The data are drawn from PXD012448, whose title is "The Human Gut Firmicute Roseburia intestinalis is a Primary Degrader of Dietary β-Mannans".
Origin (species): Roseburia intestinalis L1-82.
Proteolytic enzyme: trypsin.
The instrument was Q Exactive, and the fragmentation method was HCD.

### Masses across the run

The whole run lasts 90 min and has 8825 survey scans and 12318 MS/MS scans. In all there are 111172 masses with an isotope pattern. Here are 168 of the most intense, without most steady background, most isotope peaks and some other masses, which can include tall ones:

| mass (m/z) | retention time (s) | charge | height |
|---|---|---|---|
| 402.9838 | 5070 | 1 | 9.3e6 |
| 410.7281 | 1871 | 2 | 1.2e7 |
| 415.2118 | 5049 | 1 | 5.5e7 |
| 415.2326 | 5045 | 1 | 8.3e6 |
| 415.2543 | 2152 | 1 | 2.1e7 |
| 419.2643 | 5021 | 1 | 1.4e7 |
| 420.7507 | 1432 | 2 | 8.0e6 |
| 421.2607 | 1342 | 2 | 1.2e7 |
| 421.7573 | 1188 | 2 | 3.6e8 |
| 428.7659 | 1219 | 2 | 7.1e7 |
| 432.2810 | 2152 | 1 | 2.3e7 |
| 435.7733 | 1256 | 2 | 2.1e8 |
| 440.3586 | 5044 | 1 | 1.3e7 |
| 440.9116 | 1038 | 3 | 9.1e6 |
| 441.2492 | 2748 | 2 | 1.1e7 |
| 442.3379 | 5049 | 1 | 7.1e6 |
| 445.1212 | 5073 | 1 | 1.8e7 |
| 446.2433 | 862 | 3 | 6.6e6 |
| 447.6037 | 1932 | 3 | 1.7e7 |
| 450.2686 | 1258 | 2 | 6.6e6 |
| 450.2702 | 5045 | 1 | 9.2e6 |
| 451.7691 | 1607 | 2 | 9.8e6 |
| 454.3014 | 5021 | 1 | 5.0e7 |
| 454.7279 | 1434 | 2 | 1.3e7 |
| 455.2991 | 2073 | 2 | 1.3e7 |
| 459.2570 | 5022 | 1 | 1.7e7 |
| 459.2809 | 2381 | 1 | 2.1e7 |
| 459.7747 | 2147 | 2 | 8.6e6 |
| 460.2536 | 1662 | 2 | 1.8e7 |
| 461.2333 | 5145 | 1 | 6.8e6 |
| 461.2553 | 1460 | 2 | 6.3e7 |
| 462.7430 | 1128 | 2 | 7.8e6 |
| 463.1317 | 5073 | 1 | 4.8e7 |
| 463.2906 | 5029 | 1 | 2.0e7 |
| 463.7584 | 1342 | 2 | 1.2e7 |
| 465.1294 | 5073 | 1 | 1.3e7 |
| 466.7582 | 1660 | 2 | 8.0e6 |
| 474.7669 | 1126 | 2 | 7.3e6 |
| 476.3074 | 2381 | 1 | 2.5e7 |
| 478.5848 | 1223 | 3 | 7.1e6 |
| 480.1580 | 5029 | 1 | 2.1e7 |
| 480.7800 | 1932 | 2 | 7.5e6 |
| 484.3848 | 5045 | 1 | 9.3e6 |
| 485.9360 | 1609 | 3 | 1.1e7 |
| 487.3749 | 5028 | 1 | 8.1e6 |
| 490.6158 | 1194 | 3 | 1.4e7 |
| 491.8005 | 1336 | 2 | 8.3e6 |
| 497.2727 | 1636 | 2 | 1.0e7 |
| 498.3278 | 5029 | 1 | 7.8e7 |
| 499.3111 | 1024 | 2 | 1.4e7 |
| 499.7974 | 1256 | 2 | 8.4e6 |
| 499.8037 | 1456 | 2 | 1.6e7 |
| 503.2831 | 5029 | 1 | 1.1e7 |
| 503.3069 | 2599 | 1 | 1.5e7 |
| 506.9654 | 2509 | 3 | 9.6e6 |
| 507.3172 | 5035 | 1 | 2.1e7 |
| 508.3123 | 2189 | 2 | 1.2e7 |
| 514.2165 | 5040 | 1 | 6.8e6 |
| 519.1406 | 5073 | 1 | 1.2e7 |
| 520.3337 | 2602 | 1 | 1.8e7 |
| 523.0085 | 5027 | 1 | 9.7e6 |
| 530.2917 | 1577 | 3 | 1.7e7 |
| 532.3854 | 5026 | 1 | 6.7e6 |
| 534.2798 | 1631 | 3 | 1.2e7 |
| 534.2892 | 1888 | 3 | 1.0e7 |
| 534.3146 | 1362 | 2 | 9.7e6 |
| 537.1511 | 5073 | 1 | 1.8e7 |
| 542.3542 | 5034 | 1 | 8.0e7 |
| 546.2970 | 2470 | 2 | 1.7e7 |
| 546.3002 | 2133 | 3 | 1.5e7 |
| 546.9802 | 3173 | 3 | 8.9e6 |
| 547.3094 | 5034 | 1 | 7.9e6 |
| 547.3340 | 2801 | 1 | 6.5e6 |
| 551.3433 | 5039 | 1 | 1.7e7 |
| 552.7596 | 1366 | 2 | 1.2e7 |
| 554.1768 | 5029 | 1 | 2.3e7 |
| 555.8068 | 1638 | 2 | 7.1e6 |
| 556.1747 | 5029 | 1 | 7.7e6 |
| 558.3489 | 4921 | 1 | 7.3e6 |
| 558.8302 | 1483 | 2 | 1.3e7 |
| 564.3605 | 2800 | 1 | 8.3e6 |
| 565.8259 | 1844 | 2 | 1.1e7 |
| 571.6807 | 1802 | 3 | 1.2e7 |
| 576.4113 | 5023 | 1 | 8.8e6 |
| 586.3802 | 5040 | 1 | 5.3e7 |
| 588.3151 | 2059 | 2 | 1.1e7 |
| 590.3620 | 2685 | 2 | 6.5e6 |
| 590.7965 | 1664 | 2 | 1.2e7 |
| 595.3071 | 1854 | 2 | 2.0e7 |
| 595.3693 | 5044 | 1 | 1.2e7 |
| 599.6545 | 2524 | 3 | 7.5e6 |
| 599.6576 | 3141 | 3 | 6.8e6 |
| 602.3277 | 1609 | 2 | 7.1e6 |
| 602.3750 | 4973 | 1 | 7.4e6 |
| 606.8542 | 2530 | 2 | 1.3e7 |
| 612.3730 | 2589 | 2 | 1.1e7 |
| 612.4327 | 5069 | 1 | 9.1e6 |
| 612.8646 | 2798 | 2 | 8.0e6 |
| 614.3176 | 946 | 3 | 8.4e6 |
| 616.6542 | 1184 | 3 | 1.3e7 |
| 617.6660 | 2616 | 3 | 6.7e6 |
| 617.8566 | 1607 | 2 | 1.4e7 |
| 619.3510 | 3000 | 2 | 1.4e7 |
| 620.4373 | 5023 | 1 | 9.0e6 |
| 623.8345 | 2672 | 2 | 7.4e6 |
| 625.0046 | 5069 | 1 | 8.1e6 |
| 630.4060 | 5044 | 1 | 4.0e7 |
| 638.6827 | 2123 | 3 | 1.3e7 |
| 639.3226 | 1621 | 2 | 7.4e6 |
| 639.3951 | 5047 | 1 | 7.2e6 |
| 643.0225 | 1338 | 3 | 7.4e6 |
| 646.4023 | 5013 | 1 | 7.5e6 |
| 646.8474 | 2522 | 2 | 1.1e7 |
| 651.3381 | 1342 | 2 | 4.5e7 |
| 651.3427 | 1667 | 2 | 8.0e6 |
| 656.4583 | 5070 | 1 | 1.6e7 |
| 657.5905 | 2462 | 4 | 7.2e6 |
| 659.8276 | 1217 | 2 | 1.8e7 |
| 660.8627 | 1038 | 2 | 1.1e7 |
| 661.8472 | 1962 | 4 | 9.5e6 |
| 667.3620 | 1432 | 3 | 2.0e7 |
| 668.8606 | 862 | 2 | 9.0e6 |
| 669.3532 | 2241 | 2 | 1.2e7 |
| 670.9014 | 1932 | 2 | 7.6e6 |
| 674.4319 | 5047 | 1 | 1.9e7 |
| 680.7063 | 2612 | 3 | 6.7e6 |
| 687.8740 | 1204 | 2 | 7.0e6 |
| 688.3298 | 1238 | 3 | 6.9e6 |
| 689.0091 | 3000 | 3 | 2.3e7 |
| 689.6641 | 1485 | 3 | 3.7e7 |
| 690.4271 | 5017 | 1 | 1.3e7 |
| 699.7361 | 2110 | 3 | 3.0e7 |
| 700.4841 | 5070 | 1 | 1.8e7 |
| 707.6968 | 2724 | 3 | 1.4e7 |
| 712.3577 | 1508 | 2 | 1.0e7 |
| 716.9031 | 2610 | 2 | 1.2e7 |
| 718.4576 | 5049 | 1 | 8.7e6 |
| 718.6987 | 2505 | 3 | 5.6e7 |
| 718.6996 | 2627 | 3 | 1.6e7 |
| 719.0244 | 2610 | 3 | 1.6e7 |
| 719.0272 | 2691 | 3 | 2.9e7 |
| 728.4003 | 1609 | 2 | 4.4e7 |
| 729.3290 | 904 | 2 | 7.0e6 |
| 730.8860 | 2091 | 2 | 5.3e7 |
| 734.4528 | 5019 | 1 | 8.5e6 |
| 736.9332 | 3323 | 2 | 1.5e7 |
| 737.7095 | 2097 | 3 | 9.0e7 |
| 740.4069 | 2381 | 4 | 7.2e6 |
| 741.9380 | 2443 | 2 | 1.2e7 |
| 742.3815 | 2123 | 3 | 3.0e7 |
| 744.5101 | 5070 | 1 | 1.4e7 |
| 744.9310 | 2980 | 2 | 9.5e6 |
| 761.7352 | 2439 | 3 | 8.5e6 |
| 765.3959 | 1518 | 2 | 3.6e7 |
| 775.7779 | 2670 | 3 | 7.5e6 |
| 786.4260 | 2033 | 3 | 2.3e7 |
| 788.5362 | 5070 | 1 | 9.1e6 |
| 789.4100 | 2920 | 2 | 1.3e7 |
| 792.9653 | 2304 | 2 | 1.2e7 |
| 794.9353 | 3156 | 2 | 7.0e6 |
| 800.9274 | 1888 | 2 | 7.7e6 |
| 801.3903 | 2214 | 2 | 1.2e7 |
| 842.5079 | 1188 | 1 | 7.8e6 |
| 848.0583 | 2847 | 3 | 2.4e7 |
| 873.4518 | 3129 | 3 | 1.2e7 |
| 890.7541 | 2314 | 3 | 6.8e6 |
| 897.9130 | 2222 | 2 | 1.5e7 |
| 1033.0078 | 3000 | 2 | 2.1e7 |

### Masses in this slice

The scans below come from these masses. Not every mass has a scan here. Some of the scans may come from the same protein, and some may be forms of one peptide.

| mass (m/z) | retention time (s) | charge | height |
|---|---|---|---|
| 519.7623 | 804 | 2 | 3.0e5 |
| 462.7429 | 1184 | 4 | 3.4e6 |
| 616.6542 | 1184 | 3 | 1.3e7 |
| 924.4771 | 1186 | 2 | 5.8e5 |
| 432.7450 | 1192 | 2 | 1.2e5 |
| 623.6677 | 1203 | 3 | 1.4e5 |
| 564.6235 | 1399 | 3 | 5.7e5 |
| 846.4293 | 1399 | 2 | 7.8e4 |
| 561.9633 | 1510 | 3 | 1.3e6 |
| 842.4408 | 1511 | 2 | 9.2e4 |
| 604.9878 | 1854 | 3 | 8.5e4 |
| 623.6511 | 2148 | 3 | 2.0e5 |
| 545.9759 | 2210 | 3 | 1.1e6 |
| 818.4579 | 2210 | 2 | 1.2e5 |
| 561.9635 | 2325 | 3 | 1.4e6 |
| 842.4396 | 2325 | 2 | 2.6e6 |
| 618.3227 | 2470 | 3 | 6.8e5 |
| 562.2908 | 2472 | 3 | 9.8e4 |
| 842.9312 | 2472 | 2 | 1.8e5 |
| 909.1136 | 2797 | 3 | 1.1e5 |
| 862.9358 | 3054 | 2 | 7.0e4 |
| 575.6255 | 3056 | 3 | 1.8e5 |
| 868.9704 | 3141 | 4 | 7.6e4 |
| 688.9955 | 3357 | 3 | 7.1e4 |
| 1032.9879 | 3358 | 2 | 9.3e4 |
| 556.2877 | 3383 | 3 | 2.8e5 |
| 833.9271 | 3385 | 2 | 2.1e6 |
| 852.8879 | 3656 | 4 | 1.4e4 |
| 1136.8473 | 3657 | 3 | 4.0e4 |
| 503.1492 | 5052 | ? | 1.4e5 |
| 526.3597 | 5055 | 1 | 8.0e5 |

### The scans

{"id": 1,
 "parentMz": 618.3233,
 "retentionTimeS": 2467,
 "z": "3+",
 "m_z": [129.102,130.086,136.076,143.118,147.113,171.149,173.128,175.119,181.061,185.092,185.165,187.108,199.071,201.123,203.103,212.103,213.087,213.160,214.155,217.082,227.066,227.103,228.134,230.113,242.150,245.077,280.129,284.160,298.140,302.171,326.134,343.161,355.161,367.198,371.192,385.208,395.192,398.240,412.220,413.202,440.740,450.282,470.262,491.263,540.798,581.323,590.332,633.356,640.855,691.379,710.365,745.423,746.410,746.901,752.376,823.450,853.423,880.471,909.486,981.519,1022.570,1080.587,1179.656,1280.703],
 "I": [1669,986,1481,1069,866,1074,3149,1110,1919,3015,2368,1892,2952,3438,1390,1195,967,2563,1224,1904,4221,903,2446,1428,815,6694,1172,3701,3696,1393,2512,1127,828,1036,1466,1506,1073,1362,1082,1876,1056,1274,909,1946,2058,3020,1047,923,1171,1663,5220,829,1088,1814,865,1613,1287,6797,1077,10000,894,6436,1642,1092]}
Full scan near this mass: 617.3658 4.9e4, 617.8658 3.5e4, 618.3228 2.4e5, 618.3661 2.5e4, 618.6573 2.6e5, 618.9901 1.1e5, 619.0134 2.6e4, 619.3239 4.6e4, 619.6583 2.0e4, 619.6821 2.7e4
Marked peaks:
y(1): 147.113
y(3): 450.282
y(4): 581.323
y(5): 710.365
y(6): 823.450
y(7): 880.471
y(7)(2+): 440.740
y(8): 981.519
y(8)(2+): 491.263
y(9): 1080.587
y(9)(2+): 540.798
y(10): 1179.656
y(10)(2+): 590.332
y(11): 1280.703
y(11)(2+): 640.855
y(12)(2+): 691.379
b(2): 245.077
y(1)-18: 129.102
y(1)-17: 130.086
y(13)-18(2+): 746.410
y(13)-17(2+): 746.901
b(2)-18: 227.066
b(3)-18: 326.134
a(2): 217.082
int. TV-28: 173.128
int. TT-18: 185.092
int. TV: 201.123
int. TT: 203.103
int. QT-18: 212.103
int. VQ: 228.134
int. QT: 230.113
int. TTV-18: 284.160
int. TTV: 302.171
int. DVQ: 343.161
Call: EDVQTTVVTGIEMFRK
Confidence: near certain, 99%
Source protein: Elongation factor Tu (tuf, C7GG86)

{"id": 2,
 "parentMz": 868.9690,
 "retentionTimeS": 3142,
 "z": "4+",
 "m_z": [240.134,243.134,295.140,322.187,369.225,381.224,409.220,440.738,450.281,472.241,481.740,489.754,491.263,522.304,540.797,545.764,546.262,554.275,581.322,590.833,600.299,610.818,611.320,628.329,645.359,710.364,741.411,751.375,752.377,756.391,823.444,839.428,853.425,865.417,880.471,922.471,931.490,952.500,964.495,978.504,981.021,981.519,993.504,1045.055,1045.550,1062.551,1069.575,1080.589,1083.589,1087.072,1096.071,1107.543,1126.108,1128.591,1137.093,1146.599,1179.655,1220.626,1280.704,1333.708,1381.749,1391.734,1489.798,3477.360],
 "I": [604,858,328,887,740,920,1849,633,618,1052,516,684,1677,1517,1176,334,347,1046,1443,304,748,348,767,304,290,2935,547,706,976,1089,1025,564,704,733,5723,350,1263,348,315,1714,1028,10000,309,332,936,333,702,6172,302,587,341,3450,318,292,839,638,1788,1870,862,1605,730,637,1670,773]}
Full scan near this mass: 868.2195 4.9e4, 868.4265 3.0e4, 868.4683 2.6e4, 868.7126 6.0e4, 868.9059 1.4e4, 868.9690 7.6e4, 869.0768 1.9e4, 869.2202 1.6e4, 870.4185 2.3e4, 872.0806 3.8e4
Marked peaks:
y(3): 450.281
y(4): 581.322
y(5): 710.364
y(6): 823.444
y(7): 880.471
y(7)(2+): 440.738
y(8): 981.519
y(8)(2+): 491.263
y(9): 1080.589
y(9)(2+): 540.797
y(10): 1179.655
y(11): 1280.704
y(12): 1381.749
y(20)(2+): 1126.108
b(4): 409.220
b(5): 522.304
b(7): 751.375
b(8): 865.417
b(9): 978.504
b(9)(2+): 489.754
b(10): 1107.543
b(10)(2+): 554.275
b(11): 1220.626
b(11)(2+): 610.818
b(12): 1333.708
b(14): 1489.798
b(17)(2+): 931.490
b(18)(2+): 981.021
b(19)(2+): 1045.550
b(20)(2+): 1096.071
b(21)(2+): 1146.599
y(8)-17: 964.495
b(10)-17(2+): 545.764
b(20)-18(2+): 1087.072
a(4): 381.224
int. LE: 243.134
int. VKED: 472.241
b(10)-17(2+) iso1: 546.262
b(11)(2+) iso1: 611.320
b(7) iso1: 752.377
Call: GTLHLNDNLEILGVKEDVQ[Deamidated]TTVVTGIEMFRK selected as M+2
Confidence: very likely, 85%
Other contenders: GTLHLNDNLEILGVKEDVQTTVVTGIEMFRK selected as M+3, long shot, 5%
Source protein: Elongation factor Tu (tuf, C7GG86)

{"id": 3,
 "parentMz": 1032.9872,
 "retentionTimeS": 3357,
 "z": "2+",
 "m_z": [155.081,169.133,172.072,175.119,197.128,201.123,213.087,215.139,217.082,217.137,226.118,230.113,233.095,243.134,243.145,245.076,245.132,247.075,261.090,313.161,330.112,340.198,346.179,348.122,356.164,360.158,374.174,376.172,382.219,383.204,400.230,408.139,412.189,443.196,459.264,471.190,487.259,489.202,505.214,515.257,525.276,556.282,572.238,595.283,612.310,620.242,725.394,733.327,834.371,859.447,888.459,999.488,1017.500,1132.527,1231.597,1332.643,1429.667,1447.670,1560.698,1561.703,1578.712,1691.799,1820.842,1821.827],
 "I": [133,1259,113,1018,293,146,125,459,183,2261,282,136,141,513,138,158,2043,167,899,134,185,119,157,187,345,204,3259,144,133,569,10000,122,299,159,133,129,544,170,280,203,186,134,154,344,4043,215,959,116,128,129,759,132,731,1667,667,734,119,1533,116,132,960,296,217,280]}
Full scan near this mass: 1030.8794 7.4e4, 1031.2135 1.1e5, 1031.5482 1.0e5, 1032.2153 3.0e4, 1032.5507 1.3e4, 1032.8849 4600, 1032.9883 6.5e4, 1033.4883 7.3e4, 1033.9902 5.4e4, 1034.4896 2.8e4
Marked peaks:
y(1): 175.119
y(3): 400.230
y(4): 515.257
y(5): 612.310
y(6): 725.394
y(7): 888.459
y(8): 1017.500
y(9): 1132.527
y(10): 1231.597
y(11): 1332.643
y(12): 1447.670
y(13): 1578.712
y(14): 1691.799
y(15): 1820.842
b(2): 245.132
b(3): 374.174
b(4): 487.259
b(6): 733.327
b(7): 834.371
y(3)-18: 382.219
y(3)-17: 383.204
y(5)-17: 595.283
y(8)-18: 999.488
y(12)-18: 1429.667
y(13)-18: 1560.698
b(3)-18: 356.164
a(2): 217.137
a(3): 346.179
a(4): 459.264
int. TV: 201.123
int. PD: 213.087
int. EL-28: 215.139
int. DT: 217.082
int. PQ: 226.118
int. ME-28: 233.095
int. EL: 243.134
int. DE: 245.076
int. MD: 247.075
int. ME: 261.090
int. MDT-18: 330.112
int. MDT: 348.122
int. LMD: 360.158
int. DEY: 408.139
int. ELMD: 489.202
int. MELM: 505.214
y(13)-18 iso1: 1561.703
Call: IMELMDTVDEYIPDPQR
Confidence: near certain, 99%
Source protein: Elongation factor Tu (tuf, C7GG86)

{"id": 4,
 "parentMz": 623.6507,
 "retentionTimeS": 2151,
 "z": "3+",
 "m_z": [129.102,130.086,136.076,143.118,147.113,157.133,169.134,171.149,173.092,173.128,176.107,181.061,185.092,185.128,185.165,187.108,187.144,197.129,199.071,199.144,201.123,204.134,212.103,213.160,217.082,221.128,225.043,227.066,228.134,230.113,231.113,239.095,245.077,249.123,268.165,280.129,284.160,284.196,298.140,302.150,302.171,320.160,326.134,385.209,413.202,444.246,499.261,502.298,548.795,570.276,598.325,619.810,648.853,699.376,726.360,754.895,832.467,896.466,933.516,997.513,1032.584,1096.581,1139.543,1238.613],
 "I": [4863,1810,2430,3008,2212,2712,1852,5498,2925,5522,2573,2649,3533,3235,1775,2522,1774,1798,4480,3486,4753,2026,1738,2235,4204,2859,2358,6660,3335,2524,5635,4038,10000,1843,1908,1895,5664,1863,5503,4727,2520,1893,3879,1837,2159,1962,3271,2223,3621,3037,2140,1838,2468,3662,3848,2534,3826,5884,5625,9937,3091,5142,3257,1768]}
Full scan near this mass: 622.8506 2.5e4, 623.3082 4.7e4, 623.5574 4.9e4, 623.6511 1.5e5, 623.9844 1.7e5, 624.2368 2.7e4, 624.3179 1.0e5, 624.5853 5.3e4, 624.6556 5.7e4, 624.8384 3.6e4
Relative to scan 1, this peptide measures about 15.98 Da heavier. The peaks in common include that scan's b(2) and y(1). Shifted by that mass, divided by the ion's charge: that scan's y(5) to 726.360, y(7) to 896.466, y(8) to 997.513, y(8)(2+) to 499.261, y(9) to 1096.581.
Marked peaks:
y(1): 147.113
y(5): 726.360
y(7): 896.466
y(8): 997.513
y(8)(2+): 499.261
y(9): 1096.581
y(9)(2+): 548.795
y(10)(2+): 598.325
y(11)(2+): 648.853
y(12)(2+): 699.376
b(2): 245.077
y(1)-18: 129.102
y(1)-17: 130.086
y(7)-64: 832.467
y(8)-64: 933.516
y(9)-64: 1032.584
y(13)-17(2+): 754.895
b(2)-18: 227.066
b(3)-18: 326.134
a(2): 217.082
int. TTV-18: 284.160
int. TTV: 302.171
Call: EDVQTTVVTGIEM[Oxidation]FRK
Confidence: near certain, 99%
Source protein: Elongation factor Tu (tuf, C7GG86)

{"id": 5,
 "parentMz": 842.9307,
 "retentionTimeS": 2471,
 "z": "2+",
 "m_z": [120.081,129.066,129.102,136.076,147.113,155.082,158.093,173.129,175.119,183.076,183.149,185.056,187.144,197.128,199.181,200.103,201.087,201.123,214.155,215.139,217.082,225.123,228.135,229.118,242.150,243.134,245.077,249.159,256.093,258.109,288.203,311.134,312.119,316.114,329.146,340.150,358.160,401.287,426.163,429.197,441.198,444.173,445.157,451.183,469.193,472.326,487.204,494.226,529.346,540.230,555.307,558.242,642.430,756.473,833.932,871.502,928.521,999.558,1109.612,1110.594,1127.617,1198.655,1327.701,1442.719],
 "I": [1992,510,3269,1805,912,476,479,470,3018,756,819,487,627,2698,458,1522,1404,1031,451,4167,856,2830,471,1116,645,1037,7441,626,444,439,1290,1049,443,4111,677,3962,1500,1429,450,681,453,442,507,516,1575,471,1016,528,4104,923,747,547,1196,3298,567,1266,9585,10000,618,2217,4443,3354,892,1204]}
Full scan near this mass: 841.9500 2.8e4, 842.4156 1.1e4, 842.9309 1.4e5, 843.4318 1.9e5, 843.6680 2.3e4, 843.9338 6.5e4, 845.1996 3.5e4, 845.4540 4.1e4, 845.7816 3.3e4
Marked peaks:
y(1): 175.119
y(2): 288.203
y(3): 401.287
y(4): 472.326
y(5): 529.346
y(6): 642.430
y(7): 756.473
y(8): 871.502
y(9): 928.521
y(10): 999.558
y(11): 1127.617
y(12): 1198.655
y(13): 1327.701
y(14): 1442.719
b(2): 243.134
b(3): 358.160
b(4): 487.204
b(5): 558.242
y(1)-17: 158.093
y(11)-18: 1109.612
y(11)-17: 1110.594
y(11)-18(2+): 555.307
b(2)-18: 225.123
b(3)-18: 340.150
b(4)-18: 469.193
b(5)-18: 540.230
a(2): 215.139
int. AG: 129.066
int. EA-18: 183.076
int. AQ: 200.103
int. EA: 201.087
int. LD-28: 201.123
int. DE-28: 217.082
int. NI: 228.135
int. LD: 229.118
int. IGA: 242.150
int. DE: 245.077
int. EAQ-18: 311.134
int. DEA: 316.114
int. EAQ: 329.146
int. LDEA: 429.197
int. DEAQ: 444.173
Call: Q[Deamidated]LDEAQAGDNIGALLR
Confidence: near certain, 99%
Source protein: Elongation factor Tu (tuf, C7GG86)

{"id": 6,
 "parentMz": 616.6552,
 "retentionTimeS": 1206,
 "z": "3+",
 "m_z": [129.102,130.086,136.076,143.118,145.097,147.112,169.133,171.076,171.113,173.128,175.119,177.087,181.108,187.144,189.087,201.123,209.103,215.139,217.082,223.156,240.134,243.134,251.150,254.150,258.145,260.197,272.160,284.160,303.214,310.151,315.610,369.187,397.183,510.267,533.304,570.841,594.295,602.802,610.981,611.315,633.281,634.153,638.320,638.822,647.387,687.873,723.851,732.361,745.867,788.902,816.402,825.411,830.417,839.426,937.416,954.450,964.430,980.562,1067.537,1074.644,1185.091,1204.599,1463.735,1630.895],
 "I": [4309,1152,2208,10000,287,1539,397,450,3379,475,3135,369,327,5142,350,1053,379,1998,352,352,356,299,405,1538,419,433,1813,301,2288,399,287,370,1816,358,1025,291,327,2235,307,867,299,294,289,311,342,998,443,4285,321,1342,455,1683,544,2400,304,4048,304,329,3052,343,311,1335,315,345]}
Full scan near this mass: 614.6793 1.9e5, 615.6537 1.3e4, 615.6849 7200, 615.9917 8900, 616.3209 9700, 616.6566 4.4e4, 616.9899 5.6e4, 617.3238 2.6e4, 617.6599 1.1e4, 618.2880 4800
Marked peaks:
y(1): 175.119
y(2): 303.214
y(4): 533.304
y(6): 825.411
y(7): 954.450
y(8): 1067.537
y(9): 1204.599
y(9)(2+): 602.802
y(10)(2+): 638.320
y(12)(2+): 732.361
y(13)(2+): 788.902
y(14)(2+): 839.426
b(2): 171.113
b(3): 272.160
y(12)-17(2+): 723.851
y(14)-18(2+): 830.417
b(3)-18: 254.150
a(2): 143.118
precursor-17(3+): 610.981
int. ST-18: 171.076
int. IS-28: 173.128
int. AH-28: 181.108
int. IT-28: 187.144
int. ST: 189.087
int. IS: 201.123
int. AH: 209.103
int. IT: 215.139
int. HI-28: 223.156
int. EK-18: 240.134
int. IE: 243.134
int. HI: 251.150
int. EK: 258.145
int. TAH: 310.151
int. STAH: 397.183
Imm-Y: 136.076
y(10)(2+) iso1: 638.822
Call: GITISTAHIEYETEKR
Confidence: near certain, 99%
Source protein: Elongation factor Tu (tuf, C7GG86)

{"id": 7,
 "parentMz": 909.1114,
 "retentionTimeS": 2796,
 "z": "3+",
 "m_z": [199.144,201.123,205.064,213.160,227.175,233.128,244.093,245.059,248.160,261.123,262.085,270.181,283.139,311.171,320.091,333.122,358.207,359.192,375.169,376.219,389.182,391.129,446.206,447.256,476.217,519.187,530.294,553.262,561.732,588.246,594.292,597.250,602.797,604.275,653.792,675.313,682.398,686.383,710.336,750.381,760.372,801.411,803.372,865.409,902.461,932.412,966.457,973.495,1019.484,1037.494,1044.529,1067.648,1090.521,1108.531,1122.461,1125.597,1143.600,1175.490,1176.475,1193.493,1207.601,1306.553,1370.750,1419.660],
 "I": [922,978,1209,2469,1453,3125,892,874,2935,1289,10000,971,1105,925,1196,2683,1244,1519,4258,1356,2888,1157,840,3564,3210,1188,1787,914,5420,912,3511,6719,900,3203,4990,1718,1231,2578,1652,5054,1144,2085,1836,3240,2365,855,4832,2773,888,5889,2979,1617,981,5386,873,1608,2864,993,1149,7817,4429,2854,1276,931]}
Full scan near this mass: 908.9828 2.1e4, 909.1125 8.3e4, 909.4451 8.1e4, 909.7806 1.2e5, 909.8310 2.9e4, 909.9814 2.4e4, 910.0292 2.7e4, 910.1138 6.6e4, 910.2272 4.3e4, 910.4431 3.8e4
Marked peaks:
y(2): 248.160
y(3): 376.219
y(4): 447.256
y(5): 594.292
y(7): 750.381
y(8): 865.409
y(9): 966.457
y(10): 1037.494
y(11): 1108.531
y(12): 1207.601
b(11): 1122.461
b(12): 1193.493
b(14): 1419.660
y(3)-18: 358.207
y(3)-17: 359.192
y(5)-64: 530.294
y(7)-64: 686.383
y(8)-64: 801.411
y(9)-64: 902.461
y(10)-64: 973.495
y(10)-18: 1019.484
y(11)-64: 1044.529
y(11)-18: 1090.521
y(12)-64: 1143.600
b(12)-18: 1175.490
b(12)-17: 1176.475
int. DGA: 244.093
int. VVA: 270.181
int. GVM[Oxidation]A: 375.169
int. VM[Oxidation]AQ: 446.206
Call: NMITGAAQM[Dioxidation]DGAILVVAATDGVM[Oxidation]AQTK
Confidence: toss-up, 50%
Other contenders: NM[Dioxidation]ITGAAQMDGAILVVAATDGVM[Oxidation]AQTK, long shot, 35%
Source protein: Elongation factor Tu (tuf, C7GG86)

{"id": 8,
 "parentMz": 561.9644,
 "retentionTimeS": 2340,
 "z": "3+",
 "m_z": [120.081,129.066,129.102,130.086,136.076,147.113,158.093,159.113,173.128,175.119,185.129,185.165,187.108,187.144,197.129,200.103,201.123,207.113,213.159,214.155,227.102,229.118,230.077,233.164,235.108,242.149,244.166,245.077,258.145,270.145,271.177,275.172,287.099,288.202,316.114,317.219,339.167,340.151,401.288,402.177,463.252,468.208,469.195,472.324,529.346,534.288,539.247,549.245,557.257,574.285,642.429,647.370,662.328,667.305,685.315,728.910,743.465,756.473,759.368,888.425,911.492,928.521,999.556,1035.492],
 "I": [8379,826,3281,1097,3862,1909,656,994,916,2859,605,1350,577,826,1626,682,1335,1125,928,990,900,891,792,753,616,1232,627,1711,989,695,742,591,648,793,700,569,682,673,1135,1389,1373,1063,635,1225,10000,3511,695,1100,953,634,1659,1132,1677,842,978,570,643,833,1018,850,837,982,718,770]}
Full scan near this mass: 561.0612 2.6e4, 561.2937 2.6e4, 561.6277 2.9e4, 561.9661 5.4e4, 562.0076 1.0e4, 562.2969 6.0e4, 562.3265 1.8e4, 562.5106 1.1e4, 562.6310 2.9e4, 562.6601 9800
Compared with scan 5, the neutral mass is about 0.98 Da lighter. Recurring here: that scan's y(2), y(3), y(4), y(5), y(6), y(7), y(9) and y(10). Shifted by that mass: that scan's b(5) to 557.257.
Marked peaks:
y(1): 175.119
y(2): 288.202
y(3): 401.288
y(4): 472.324
y(5): 529.346
y(6): 642.429
y(7): 756.473
y(9): 928.521
y(10): 999.556
b(2): 242.149
b(5): 557.257
b(6): 685.315
y(1)-17: 158.093
y(2)-17: 271.177
y(9)-17: 911.492
b(3)-18: 339.167
b(3)-17: 340.151
b(4)-18: 468.208
b(4)-17: 469.195
b(5)-18: 539.247
b(6)-18: 667.305
a(2): 214.155
int. GDN: 287.099
int. DEA: 316.114
Call: QLDEAQAGDNIGALLR
Confidence: near certain, 99%
Source protein: Elongation factor Tu (tuf, C7GG86)

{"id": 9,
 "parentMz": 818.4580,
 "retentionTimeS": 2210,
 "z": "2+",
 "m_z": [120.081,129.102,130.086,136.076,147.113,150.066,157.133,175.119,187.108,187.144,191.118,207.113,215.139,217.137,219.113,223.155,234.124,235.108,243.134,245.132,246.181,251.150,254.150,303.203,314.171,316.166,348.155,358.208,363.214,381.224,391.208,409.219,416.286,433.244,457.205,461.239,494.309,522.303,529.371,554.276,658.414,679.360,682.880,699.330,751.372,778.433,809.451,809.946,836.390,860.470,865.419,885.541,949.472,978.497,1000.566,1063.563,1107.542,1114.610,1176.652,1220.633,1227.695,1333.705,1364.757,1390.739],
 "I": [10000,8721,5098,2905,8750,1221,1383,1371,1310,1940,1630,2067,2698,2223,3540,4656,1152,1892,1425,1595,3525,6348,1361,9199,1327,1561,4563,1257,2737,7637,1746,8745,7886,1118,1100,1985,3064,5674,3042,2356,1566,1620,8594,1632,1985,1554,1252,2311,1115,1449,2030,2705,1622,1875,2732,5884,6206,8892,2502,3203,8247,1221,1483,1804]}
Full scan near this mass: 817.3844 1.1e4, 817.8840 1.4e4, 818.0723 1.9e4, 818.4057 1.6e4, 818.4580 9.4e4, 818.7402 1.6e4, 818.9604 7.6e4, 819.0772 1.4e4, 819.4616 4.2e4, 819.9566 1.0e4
Marked peaks:
y(1): 147.113
y(2): 246.181
y(3): 303.203
y(4): 416.286
y(5): 529.371
y(6): 658.414
y(8): 885.541
y(9): 1000.566
y(10): 1114.610
y(11): 1227.695
y(12): 1364.757
y(12)(2+): 682.880
b(4): 409.219
b(5): 522.303
b(7): 751.372
b(8): 865.419
b(9): 978.497
b(10): 1107.542
b(10)(2+): 554.276
b(11): 1220.633
b(12): 1333.705
b(13): 1390.739
y(1)-18: 129.102
y(1)-17: 130.086
b(3)-18: 254.150
b(4)-18: 391.208
a(4): 381.224
a(5): 494.309
precursor-18(2+): 809.451
precursor-17(2+): 809.946
int. TL-28: 187.144
int. TL: 215.139
int. LH-28: 223.155
int. LE: 243.134
int. LH: 251.150
int. LNDN: 457.205
Call: GTLHLNDNLEILGVK
Confidence: near certain, 99%
Source protein: Elongation factor Tu (tuf, C7GG86)

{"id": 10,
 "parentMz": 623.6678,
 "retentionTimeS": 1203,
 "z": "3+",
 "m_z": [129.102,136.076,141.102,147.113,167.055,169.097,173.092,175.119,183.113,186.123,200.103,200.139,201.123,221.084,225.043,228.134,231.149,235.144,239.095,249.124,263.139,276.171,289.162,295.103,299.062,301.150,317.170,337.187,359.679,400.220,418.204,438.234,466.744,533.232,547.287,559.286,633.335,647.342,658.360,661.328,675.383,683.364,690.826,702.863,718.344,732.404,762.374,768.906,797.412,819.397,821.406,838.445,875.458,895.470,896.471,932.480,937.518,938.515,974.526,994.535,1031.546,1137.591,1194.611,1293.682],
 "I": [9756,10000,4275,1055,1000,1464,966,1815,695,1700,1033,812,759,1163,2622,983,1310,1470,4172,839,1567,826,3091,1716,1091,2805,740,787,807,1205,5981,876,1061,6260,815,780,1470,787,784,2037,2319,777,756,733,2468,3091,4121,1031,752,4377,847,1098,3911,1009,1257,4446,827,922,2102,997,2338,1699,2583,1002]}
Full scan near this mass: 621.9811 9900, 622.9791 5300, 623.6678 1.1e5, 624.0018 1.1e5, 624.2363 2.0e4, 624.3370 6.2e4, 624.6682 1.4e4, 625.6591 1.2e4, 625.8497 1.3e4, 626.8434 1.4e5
Marked peaks:
y(1): 175.119
y(3): 289.162
y(4): 418.204
y(5): 533.232
y(6): 718.344
y(6)(2+): 359.679
y(7): 819.397
y(8): 932.480
y(8)(2+): 466.744
y(9): 1031.546
y(10): 1194.611
y(11): 1293.682
y(11)(2+): 647.342
y(14)(2+): 797.412
b(2): 276.171
b(6): 675.383
b(7): 838.445
b(8): 937.518
y(12)-17(2+): 702.863
b(5)-17: 559.286
b(6)-17: 658.360
int. TA: 173.092
int. AQ: 200.103
int. QV-28: 200.139
int. QV: 228.134
int. VY-28: 235.144
int. FT: 249.124
int. VY: 263.139
int. K[Carbamidomethyl]D: 301.150
int. TAQV: 400.220
Imm-Y: 136.076
b(8) iso1: 938.515
Call: KFTAQVYVLTK[Carbamidomethyl]DEGGR
Confidence: very likely, 85%
Source protein: Elongation factor Tu (tuf, C7GG86)

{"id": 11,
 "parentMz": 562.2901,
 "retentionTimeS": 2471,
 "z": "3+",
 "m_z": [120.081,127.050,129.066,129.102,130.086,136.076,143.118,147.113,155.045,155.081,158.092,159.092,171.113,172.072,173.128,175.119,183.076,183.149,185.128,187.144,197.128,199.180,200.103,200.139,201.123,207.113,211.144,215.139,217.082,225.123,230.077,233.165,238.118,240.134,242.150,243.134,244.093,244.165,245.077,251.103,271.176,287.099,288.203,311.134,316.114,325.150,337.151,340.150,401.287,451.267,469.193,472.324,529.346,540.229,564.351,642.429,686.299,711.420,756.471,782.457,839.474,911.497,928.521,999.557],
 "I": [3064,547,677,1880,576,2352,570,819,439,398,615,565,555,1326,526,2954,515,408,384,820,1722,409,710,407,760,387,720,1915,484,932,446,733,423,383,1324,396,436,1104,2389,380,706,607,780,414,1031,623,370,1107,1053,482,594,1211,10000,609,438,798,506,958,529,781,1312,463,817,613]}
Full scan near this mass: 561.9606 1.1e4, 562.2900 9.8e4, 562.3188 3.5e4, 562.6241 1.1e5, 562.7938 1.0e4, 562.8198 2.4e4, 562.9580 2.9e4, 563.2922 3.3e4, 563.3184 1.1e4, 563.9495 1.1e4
Same neutral mass as scan 5, in a different charge state and at about the same time. Recurring here: scan 5's y(2), y(3), y(4), y(5), y(6), y(7), y(9) and y(10).
Marked peaks:
y(1): 175.119
y(2): 288.203
y(3): 401.287
y(4): 472.324
y(5): 529.346
y(6): 642.429
y(7): 756.471
y(9): 928.521
y(10): 999.557
b(2): 243.134
b(6): 686.299
y(1)-17: 158.092
y(2)-17: 271.176
y(9)-17: 911.497
b(2)-18: 225.123
b(3)-18: 340.150
b(4)-18: 469.193
b(5)-18: 540.229
a(2): 215.139
int. AG: 129.066
int. IG-28: 143.118
int. IG: 171.113
int. AL: 185.128
int. AQ: 200.103
int. DE-28: 217.082
int. DN: 230.077
int. IGA: 242.150
int. AGD: 244.093
int. DE: 245.077
int. GDN: 287.099
int. DEA: 316.114
Call: Q[Deamidated]LDEAQAGDNIGALLR
Confidence: toss-up, 60%
Other contenders: QLDEAQ[Deamidated]AGDNIGALLR, long shot, 35%
Source protein: Elongation factor Tu (tuf, C7GG86)

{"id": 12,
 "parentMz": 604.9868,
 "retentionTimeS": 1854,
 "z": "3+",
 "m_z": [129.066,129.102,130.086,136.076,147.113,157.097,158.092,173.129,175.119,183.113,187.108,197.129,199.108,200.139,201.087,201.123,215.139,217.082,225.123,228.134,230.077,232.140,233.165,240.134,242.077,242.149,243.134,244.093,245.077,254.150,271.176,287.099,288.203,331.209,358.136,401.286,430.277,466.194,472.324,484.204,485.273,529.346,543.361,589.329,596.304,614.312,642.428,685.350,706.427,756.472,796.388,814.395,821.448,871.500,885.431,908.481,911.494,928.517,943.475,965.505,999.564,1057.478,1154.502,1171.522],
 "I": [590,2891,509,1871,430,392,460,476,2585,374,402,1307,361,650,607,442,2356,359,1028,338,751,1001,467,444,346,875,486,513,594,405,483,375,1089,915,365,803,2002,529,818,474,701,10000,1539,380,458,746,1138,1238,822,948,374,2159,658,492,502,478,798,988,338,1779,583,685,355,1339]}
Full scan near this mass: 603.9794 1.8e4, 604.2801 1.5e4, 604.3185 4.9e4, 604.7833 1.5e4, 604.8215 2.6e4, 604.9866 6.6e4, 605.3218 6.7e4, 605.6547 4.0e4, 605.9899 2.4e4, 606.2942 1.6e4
Compared with scan 5, this peptide measures about 128.09 Da heavier. Shared peaks include that scan's y(3), y(4), y(5), y(6), y(7), y(8), y(9) and y(10).
Marked peaks:
y(1): 175.119
y(2): 288.203
y(3): 401.286
y(4): 472.324
y(5): 529.346
y(6): 642.428
y(7): 756.472
y(8): 871.500
y(9): 928.517
y(10): 999.564
b(4): 485.273
b(5): 614.312
b(6): 685.350
b(7): 814.395
b(8): 885.431
b(10): 1057.478
b(11): 1171.522
y(1)-17: 158.092
y(2)-17: 271.176
y(9)-17: 911.494
b(2)-17: 240.134
b(5)-18: 596.304
b(7)-18: 796.388
b(11)-17: 1154.502
int. AG: 129.066
int. NI-28: 200.139
int. EA: 201.087
int. DE-28: 217.082
int. NI: 228.134
int. DN: 230.077
int. QL: 242.149
int. AGD: 244.093
int. DE: 245.077
int. GDN: 287.099
int. AGDN: 358.136
Call: KQLDEAQ[Deamidated]AGDNIGALLR
Confidence: near certain, 99%
Source protein: Elongation factor Tu (tuf, C7GG86)

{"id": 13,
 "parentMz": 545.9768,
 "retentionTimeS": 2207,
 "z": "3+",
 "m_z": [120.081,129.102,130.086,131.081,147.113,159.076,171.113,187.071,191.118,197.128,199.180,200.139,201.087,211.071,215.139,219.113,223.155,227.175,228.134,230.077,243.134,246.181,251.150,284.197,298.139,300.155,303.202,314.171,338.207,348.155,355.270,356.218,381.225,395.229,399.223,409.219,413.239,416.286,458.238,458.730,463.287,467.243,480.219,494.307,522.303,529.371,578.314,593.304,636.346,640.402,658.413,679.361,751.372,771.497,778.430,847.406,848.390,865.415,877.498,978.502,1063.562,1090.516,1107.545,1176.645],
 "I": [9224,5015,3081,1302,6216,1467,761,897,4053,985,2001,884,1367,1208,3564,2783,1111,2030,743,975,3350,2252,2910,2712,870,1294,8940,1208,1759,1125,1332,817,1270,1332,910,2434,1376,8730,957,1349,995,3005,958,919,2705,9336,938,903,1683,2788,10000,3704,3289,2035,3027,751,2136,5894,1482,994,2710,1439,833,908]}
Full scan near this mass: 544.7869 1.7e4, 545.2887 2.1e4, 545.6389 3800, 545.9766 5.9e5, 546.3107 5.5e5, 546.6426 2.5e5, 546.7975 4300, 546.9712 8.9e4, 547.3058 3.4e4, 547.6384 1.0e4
The same neutral mass as scan 9, in a different charge state and at about the same time. Shared peaks include that scan's b(9), b(10), y(1), y(2), y(3), y(4), y(5) and y(6).
Marked peaks:
y(1): 147.113
y(2): 246.181
y(3): 303.202
y(4): 416.286
y(5): 529.371
y(6): 658.413
y(7): 771.497
b(2): 159.076
b(4): 409.219
b(5): 522.303
b(6): 636.346
b(7): 751.372
b(8): 865.415
b(9): 978.502
b(10): 1107.545
y(1)-18: 129.102
y(1)-17: 130.086
y(6)-18: 640.402
b(8)-18: 847.406
b(8)-17: 848.390
b(10)-17: 1090.516
a(2): 131.081
a(4): 381.225
a(5): 494.307
int. LG: 171.113
int. TL-18: 197.128
int. IL-28: 199.180
int. LN-28: 200.139
int. TL: 215.139
int. LH-28: 223.155
int. IL: 227.175
int. LN: 228.134
int. ND: 230.077
int. LE: 243.134
int. LH: 251.150
int. ILG: 284.197
int. LEI-18: 338.207
int. LEI: 356.218
int. EILG: 413.239
int. HLND: 480.219
Call: GTLHLNDNLEILGVK
Confidence: near certain, 99%
Source protein: Elongation factor Tu (tuf, C7GG86)

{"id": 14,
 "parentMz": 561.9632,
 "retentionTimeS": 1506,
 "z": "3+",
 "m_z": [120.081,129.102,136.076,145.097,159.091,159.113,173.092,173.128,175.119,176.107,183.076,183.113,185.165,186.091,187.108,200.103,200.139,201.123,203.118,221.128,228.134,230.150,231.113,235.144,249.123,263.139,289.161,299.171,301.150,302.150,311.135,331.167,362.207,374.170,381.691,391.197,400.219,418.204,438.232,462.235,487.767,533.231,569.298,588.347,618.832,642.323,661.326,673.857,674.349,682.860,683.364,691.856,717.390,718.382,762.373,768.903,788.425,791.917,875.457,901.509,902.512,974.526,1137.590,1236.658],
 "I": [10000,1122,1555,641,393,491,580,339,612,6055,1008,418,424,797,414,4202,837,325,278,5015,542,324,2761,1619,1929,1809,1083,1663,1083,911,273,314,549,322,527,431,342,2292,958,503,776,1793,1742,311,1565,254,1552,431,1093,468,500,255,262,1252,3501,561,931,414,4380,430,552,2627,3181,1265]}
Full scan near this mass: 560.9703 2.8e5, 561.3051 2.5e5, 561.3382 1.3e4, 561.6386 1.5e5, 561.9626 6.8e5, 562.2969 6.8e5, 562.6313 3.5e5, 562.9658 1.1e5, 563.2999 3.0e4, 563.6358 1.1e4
Compared with scan 10, this peptide measures about 185.11 Da lighter. Shared peaks include that scan's y(1), y(3), y(4) and y(5).
Marked peaks:
y(1): 175.119
y(3): 289.161
y(4): 418.204
y(5): 533.231
y(6): 661.326
y(6)(2+): 331.167
y(7): 762.373
y(7)(2+): 381.691
y(8): 875.457
y(8)(2+): 438.232
y(9): 974.526
y(9)(2+): 487.767
y(10): 1137.590
y(10)(2+): 569.298
y(11): 1236.658
y(11)(2+): 618.832
y(12)(2+): 682.860
y(13)(2+): 718.382
y(14)(2+): 768.903
b(2): 249.123
y(12)-18(2+): 673.857
y(12)-17(2+): 674.349
b(2)-18: 231.113
b(3)-18: 302.150
a(2): 221.128
int. TA-28: 145.097
int. TA: 173.092
int. AQ: 200.103
int. QV-28: 200.139
int. QV: 228.134
int. TK: 230.150
int. VY-28: 235.144
int. VY: 263.139
int. AQV: 299.171
int. TAQ: 301.150
int. VYV: 362.207
int. QVY: 391.197
int. TAQV: 400.219
int. AQVY: 462.235
Imm-F: 120.081
Imm-Y: 136.076
y(12)(2+) iso1: 683.364
Call: FTAQVYVLTKDEGGR
Confidence: near certain, 99%
Source protein: Elongation factor Tu (tuf, C7GG86)

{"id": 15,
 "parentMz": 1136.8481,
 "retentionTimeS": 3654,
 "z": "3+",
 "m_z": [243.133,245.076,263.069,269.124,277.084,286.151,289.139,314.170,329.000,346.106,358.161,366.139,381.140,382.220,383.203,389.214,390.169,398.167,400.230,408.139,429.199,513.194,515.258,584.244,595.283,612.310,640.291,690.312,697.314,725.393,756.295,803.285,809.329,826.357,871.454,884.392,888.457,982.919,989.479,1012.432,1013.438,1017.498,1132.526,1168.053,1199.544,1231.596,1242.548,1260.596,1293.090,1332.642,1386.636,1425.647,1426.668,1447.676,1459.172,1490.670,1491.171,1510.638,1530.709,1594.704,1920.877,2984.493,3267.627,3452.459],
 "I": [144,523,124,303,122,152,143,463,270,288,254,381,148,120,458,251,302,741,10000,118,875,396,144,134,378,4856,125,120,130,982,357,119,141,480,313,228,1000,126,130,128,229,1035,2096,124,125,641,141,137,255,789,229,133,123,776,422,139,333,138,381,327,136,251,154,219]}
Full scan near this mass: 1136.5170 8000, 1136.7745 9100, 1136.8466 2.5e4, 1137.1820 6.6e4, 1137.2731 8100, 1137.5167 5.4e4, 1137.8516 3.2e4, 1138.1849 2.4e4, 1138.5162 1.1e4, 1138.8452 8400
Relative to scan 3, the neutral mass is about 1343.56 Da heavier. Shared peaks include scan 3's y(5), y(6), y(7), y(8), y(9), y(10), y(11) and y(12).
Marked peaks:
y(3): 400.230
y(4): 515.258
y(5): 612.310
y(6): 725.393
y(7): 888.457
y(8): 1017.498
y(9): 1132.526
y(10): 1231.596
y(11): 1332.642
y(12): 1447.676
y(13): 1594.704
y(25)(2+): 1490.670
b(3): 314.170
b(4): 429.199
b(6): 640.291
b(7): 697.314
b(8): 826.357
b(9): 1012.432
y(2)-17: 286.151
y(3)-18: 382.220
y(3)-17: 383.203
y(5)-17: 595.283
y(13)-64: 1530.709
b(8)-17: 809.329
int. LE: 243.133
int. ED: 245.076
int. M[Oxidation]D: 263.069
int. PNG: 269.124
int. M[Oxidation]E: 277.084
int. LED: 358.161
int. IM[Oxidation]E: 390.169
int. PNGE: 398.167
int. DEY: 408.139
int. PNGEW: 584.244
y(25)(2+) iso1: 1491.171
Call: ALEDPNGEWGDKIM[Oxidation]ELM[Oxidation]DTVDEYIPDPQR
Confidence: near certain, 99%
Source protein: Elongation factor Tu (tuf, C7GG86)

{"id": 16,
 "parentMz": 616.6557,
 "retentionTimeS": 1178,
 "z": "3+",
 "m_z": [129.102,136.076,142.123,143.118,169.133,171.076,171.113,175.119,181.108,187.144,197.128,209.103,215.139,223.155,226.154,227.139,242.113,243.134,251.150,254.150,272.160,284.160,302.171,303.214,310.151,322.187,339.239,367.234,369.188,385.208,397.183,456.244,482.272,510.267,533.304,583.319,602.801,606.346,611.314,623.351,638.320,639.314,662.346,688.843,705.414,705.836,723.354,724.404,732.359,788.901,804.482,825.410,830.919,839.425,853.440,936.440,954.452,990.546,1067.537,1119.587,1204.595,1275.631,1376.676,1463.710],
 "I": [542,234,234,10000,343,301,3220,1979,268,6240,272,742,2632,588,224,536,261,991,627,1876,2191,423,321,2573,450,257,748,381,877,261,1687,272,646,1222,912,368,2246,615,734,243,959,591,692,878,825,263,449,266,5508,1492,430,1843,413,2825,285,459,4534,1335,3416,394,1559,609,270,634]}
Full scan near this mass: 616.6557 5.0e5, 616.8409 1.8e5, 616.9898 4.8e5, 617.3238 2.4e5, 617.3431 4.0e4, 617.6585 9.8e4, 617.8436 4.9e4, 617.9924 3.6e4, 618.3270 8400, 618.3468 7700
The same precursor as scan 6 and at about the same time. The peaks in common include scan 6's y(7), y(8), y(9), y(9)(2+), y(10)(2+), y(12)(2+), y(13)(2+) and y(14)(2+).
Marked peaks:
y(1): 175.119
y(2): 303.214
y(4): 533.304
y(5): 662.346
y(6): 825.410
y(7): 954.452
y(8): 1067.537
y(9): 1204.595
y(9)(2+): 602.801
y(10): 1275.631
y(10)(2+): 638.320
y(11): 1376.676
y(11)(2+): 688.843
y(12): 1463.710
y(12)(2+): 732.359
y(13)(2+): 788.901
y(14)(2+): 839.425
b(2): 171.113
b(3): 272.160
y(7)-18: 936.440
y(12)-18(2+): 723.354
y(14)-17(2+): 830.919
b(3)-18: 254.150
b(4)-18: 367.234
a(2): 143.118
int. AH-28: 181.108
int. IT-28: 187.144
int. IT-18: 197.128
int. AH: 209.103
int. IT: 215.139
int. HI-28: 223.155
int. IE: 243.134
int. HI: 251.150
int. TIS-18: 284.160
int. TIS: 302.171
int. TAH: 310.151
int. AHI: 322.187
int. STAH: 397.183
Imm-Y: 136.076
Call: GITISTAHIEYETEKR
Confidence: near certain, 99%
Source protein: Elongation factor Tu (tuf, C7GG86)

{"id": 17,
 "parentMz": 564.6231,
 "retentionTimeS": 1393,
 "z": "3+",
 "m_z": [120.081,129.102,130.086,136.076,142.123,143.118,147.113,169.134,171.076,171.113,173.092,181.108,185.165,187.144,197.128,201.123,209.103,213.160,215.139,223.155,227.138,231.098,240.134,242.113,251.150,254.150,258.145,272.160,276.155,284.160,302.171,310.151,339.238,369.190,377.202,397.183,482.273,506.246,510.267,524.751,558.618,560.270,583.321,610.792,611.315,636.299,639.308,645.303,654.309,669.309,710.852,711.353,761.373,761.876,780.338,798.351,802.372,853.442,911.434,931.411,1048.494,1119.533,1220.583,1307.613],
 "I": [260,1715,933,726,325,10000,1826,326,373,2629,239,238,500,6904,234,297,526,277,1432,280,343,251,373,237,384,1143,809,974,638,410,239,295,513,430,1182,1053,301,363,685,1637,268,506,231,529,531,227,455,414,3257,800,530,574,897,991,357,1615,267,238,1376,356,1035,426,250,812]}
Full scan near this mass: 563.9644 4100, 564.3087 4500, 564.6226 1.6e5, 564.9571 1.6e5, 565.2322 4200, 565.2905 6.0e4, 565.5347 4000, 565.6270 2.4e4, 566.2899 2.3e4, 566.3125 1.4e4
Against scan 6, the neutral mass is about 156.10 Da lighter. Recurring here: that scan's b(2) and b(3). Moved by the same mass: that scan's y(2) to 147.113 (y(1) here), y(4) to 377.202 (y(3) here), y(6) to 669.309 (y(5) here), y(7) to 798.351 (y(6) here), y(8) to 911.434 (y(7) here).
Marked peaks:
y(1): 147.113
y(2): 276.155
y(3): 377.202
y(4): 506.246
y(5): 669.309
y(6): 798.351
y(7): 911.434
y(8): 1048.494
y(8)(2+): 524.751
y(9): 1119.533
y(9)(2+): 560.270
y(10): 1220.583
y(10)(2+): 610.792
y(11): 1307.613
y(11)(2+): 654.309
y(12)(2+): 710.852
y(13)(2+): 761.373
b(2): 171.113
b(3): 272.160
y(1)-18: 129.102
y(1)-17: 130.086
y(2)-18: 258.145
y(6)-18: 780.338
y(11)-18(2+): 645.303
b(3)-18: 254.150
a(2): 143.118
precursor-18(3+): 558.618
int. TA: 173.092
int. AH-28: 181.108
int. IT-28: 187.144
int. IT-18: 197.128
int. IS: 201.123
int. AH: 209.103
int. IT: 215.139
int. HI-28: 223.155
int. ET: 231.098
int. HI: 251.150
int. TIS-18: 284.160
int. TIS: 302.171
int. TAH: 310.151
int. STAH: 397.183
Imm-Y: 136.076
y(12)(2+) iso1: 711.353
y(13)(2+) iso1: 761.876
Call: GITISTAHIEYETEK
Confidence: near certain, 99%
Source protein: Elongation factor Tu (tuf, C7GG86)

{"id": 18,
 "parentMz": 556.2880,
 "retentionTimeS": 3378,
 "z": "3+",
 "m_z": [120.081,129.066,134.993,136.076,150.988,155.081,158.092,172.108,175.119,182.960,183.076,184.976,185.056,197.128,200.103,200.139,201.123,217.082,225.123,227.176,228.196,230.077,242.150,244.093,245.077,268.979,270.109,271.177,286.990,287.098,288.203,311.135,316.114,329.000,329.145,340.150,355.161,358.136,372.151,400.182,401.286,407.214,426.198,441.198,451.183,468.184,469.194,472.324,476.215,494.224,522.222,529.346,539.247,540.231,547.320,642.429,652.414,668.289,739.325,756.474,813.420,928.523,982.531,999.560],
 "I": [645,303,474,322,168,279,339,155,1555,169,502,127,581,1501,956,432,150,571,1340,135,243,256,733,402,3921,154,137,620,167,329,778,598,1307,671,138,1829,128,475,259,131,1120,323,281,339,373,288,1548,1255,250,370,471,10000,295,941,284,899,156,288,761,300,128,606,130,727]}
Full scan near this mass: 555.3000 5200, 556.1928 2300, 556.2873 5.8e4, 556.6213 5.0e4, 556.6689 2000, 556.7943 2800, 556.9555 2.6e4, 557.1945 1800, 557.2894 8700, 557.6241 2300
Relative to scan 8, the neutral mass is about 17.03 Da lighter. Shared peaks include scan 8's y(2), y(3), y(4), y(5), y(6), y(7), y(9) and y(10). Shifted by that mass: scan 8's b(2) to 225.123, b(5) to 540.231, b(6) to 668.289.
Marked peaks:
y(1): 175.119
y(2): 288.203
y(3): 401.286
y(4): 472.324
y(5): 529.346
y(6): 642.429
y(7): 756.474
y(9): 928.523
y(10): 999.560
b(2): 225.123
b(3): 340.150
b(4): 469.194
b(5): 540.231
b(6): 668.289
b(7): 739.325
y(1)-17: 158.092
y(2)-17: 271.177
y(10)-17: 982.531
b(4)-18: 451.183
b(5)-18: 522.222
a(2): 197.128
a(4): 441.198
int. AG: 129.066
int. AQ-28: 172.108
int. AQ: 200.103
int. DE-28: 217.082
int. LL: 227.176
int. DN: 230.077
int. IGA: 242.150
int. AGD: 244.093
int. DE: 245.077
int. GDN: 287.098
int. EAQ-18: 311.135
int. DEA: 316.114
int. EAQ: 329.145
int. AGDN: 358.136
int. QAGD: 372.151
int. EAQA: 400.182
Call: [Gln->pyro-Glu]-QLDEAQAGDNIGALLR
Confidence: near certain, 99%
Source protein: Elongation factor Tu (tuf, C7GG86)

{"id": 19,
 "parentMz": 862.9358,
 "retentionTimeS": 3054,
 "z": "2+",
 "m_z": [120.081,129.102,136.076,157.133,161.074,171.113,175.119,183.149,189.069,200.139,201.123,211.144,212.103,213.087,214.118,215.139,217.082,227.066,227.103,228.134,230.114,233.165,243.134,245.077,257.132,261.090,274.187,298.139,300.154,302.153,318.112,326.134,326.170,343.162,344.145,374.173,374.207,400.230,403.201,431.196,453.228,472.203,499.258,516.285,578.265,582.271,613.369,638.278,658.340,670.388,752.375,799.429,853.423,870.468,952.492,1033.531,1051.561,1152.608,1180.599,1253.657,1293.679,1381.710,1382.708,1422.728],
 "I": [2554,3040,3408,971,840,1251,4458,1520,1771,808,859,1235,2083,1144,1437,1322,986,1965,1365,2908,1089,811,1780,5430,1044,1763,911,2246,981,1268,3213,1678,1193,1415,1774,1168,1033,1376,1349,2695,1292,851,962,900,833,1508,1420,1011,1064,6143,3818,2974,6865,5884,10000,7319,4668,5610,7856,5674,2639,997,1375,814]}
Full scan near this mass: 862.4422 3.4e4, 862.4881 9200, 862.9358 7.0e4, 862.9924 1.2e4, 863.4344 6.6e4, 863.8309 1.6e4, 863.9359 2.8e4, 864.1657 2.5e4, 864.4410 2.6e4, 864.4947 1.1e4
Compared with scan 1, the neutral mass is about 128.09 Da lighter. The peaks in common include scan 1's b(2). Moved by the same mass: scan 1's y(4) to 453.228 (y(3) here), y(5) to 582.271 (y(4) here), y(7) to 752.375 (y(6) here), y(8) to 853.423 (y(7) here), y(9) to 952.492 (y(8) here).
Marked peaks:
y(1): 175.119
y(3): 453.228
y(4): 582.271
y(6): 752.375
y(7): 853.423
y(8): 952.492
y(9): 1051.561
y(10): 1152.608
y(11): 1253.657
y(12): 1381.710
b(2): 245.077
b(3): 344.145
b(4): 472.203
b(2)-18: 227.066
b(3)-18: 326.134
a(2): 217.082
int. VQ-28: 200.139
int. TV: 201.123
int. QT-18: 212.103
int. IE-28: 215.139
int. VQ: 228.134
int. QT: 230.114
int. IE: 243.134
int. EM: 261.090
int. GIE: 300.154
int. DVQ: 343.162
int. IEM: 374.173
Imm-F: 120.081
y(12) iso1: 1382.708
Call: EDVQTTVVTGIEMFR
Confidence: near certain, 99%
Source protein: Elongation factor Tu (tuf, C7GG86)
Likely also present: IGMELFYAEGPEIVR, charge 2, m/z 862.44; its peaks: b(2) 171.113, y(2) 274.187, b(3) 302.153, b(4) 431.196, y(5) 613.369, y(6) 670.388, y(7) 799.429, y(8) 870.468, y(9) 1033.531, y(10) 1180.599, y(11) 1293.679, y(12) 1422.728

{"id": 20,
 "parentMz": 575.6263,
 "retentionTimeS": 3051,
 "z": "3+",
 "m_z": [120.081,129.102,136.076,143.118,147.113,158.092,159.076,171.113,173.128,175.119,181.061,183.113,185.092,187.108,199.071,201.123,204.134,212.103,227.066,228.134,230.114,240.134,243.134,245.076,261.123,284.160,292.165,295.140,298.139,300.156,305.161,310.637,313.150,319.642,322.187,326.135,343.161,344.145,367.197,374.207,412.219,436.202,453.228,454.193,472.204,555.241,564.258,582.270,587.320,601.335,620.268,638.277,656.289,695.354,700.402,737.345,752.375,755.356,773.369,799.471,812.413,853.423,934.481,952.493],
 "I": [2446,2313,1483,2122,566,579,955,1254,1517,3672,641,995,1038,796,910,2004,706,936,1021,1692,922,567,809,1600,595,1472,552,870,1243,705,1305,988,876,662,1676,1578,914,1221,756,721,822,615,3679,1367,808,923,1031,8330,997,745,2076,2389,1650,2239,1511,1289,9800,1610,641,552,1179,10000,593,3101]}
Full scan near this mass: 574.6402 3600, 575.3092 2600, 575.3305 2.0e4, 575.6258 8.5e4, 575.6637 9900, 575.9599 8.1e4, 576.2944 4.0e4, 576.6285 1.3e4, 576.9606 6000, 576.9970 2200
The same neutral mass as scan 19, in a different charge state and at about the same time. Shared peaks include scan 19's b(3), b(4), y(1), y(3), y(4), y(6), y(7) and y(8).
Marked peaks:
y(1): 175.119
y(2): 322.187
y(3): 453.228
y(4): 582.270
y(5): 695.354
y(6): 752.375
y(7): 853.423
y(8): 952.493
b(2): 245.076
b(3): 344.145
b(4): 472.204
b(7): 773.369
y(1)-17: 158.092
y(2)-17: 305.161
y(3)-17: 436.202
y(4)-18: 564.258
y(8)-18: 934.481
b(2)-18: 227.066
b(3)-18: 326.135
b(4)-18: 454.193
b(5)-18: 555.241
b(6)-18: 656.289
b(7)-18: 755.356
int. GI-28: 143.118
int. TG: 159.076
int. GI: 171.113
int. TV-28: 173.128
int. TV-18: 183.113
int. TV: 201.123
int. QT-18: 212.103
int. VQ: 228.134
int. QT: 230.114
int. IE: 243.134
int. GIE: 300.156
int. DVQ: 343.161
Imm-F: 120.081
Call: EDVQTTVVTGIEMFR
Confidence: near certain, 99%
Source protein: Elongation factor Tu (tuf, C7GG86)

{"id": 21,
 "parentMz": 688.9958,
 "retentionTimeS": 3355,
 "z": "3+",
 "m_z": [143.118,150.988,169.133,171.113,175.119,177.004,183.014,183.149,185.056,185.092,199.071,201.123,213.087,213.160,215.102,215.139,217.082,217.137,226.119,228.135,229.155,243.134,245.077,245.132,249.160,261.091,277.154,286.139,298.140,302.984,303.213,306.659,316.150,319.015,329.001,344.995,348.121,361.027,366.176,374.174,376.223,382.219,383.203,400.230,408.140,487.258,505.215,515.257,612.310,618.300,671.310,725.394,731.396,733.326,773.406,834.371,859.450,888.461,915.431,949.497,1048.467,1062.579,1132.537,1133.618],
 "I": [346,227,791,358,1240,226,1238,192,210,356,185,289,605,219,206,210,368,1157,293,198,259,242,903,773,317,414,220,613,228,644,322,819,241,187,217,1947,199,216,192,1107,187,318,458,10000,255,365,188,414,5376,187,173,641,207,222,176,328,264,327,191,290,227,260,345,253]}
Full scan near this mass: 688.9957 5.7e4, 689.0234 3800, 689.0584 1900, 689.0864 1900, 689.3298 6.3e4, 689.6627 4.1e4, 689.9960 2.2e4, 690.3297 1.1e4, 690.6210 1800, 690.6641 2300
The same neutral mass as scan 3, at another charge and at about the same time. The peaks in common include that scan's b(6), b(7), y(1), y(3), y(4), y(5), y(6) and y(7).
Marked peaks:
y(1): 175.119
y(3): 400.230
y(4): 515.257
y(5): 612.310
y(5)(2+): 306.659
y(6): 725.394
y(7): 888.461
b(2): 245.132
b(3): 374.174
b(4): 487.258
b(5): 618.300
b(6): 733.326
b(7): 834.371
b(9): 1048.467
y(3)-18: 382.219
y(3)-17: 383.203
b(8)-18: 915.431
a(2): 217.137
int. PD-28: 185.092
int. DT-18: 199.071
int. TV: 201.123
int. PD: 213.087
int. VD: 215.102
int. EL-28: 215.139
int. DT: 217.082
int. PQ: 226.119
int. EL: 243.134
int. DE: 245.077
int. YI-28: 249.160
int. ME: 261.091
int. YI: 277.154
int. DTV-18: 298.140
int. DTV: 316.150
int. MDT: 348.121
int. DEY: 408.140
int. MELM: 505.215
Call: IMELMDTVDEYIPDPQR
Confidence: near certain, 99%
Source protein: Elongation factor Tu (tuf, C7GG86)

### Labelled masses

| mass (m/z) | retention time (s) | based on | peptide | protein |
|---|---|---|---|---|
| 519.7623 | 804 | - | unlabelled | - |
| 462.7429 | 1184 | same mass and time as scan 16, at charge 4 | GITISTAHIEYETEKR | tuf |
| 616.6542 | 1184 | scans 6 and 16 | GITISTAHIEYETEKR | tuf |
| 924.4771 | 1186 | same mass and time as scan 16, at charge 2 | GITISTAHIEYETEKR | tuf |
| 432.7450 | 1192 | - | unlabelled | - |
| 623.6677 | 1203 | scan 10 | KFTAQVYVLTK[Carbamidomethyl]DEGGR | tuf |
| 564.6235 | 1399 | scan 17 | GITISTAHIEYETEK | tuf |
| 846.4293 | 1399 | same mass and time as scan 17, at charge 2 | GITISTAHIEYETEK | tuf |
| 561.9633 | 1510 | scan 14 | FTAQVYVLTKDEGGR | tuf |
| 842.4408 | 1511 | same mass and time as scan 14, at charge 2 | FTAQVYVLTKDEGGR | tuf |
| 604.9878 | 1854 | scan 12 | KQLDEAQ[Deamidated]AGDNIGALLR | tuf |
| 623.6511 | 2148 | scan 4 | EDVQTTVVTGIEM[Oxidation]FRK | tuf |
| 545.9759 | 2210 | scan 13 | GTLHLNDNLEILGVK | tuf |
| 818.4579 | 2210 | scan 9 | GTLHLNDNLEILGVK | tuf |
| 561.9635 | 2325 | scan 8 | QLDEAQAGDNIGALLR | tuf |
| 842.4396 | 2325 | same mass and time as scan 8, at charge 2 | QLDEAQAGDNIGALLR | tuf |
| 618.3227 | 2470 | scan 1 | EDVQTTVVTGIEMFRK | tuf |
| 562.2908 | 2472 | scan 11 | Q[Deamidated]LDEAQAGDNIGALLR (site uncertain) | tuf |
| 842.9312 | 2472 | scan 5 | Q[Deamidated]LDEAQAGDNIGALLR | tuf |
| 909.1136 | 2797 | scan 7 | NMITGAAQM[Dioxidation]DGAILVVAATDGVM[Oxidation]AQTK (site uncertain) | tuf |
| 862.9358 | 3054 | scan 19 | EDVQTTVVTGIEMFR | tuf |
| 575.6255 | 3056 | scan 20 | EDVQTTVVTGIEMFR | tuf |
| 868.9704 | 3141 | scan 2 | GTLHLNDNLEILGVKEDVQ[Deamidated]TTVVTGIEMFRK selected as M+2 | tuf |
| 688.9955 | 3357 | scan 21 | IMELMDTVDEYIPDPQR | tuf |
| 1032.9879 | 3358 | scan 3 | IMELMDTVDEYIPDPQR | tuf |
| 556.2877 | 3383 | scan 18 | [Gln->pyro-Glu]-QLDEAQAGDNIGALLR | tuf |
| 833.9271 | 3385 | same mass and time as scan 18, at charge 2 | [Gln->pyro-Glu]-QLDEAQAGDNIGALLR | tuf |
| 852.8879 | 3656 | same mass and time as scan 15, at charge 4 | ALEDPNGEWGDKIM[Oxidation]ELM[Oxidation]DTVDEYIPDPQR | tuf |
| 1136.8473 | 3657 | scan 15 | ALEDPNGEWGDKIM[Oxidation]ELM[Oxidation]DTVDEYIPDPQR | tuf |
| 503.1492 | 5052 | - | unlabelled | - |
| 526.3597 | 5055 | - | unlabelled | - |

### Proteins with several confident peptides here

- Scans 1, 2, 3, 4, 5, 6, 7, 8, 9, 10, 11, 12, 13, 14, 15, 16, 17, 18, 19, 20 and 21: 13 peptides of Elongation factor Tu (tuf, C7GG86). These scans cover residues 61-76, 92-118, 177-205, 235-281 and 305-320 of its 395 residues.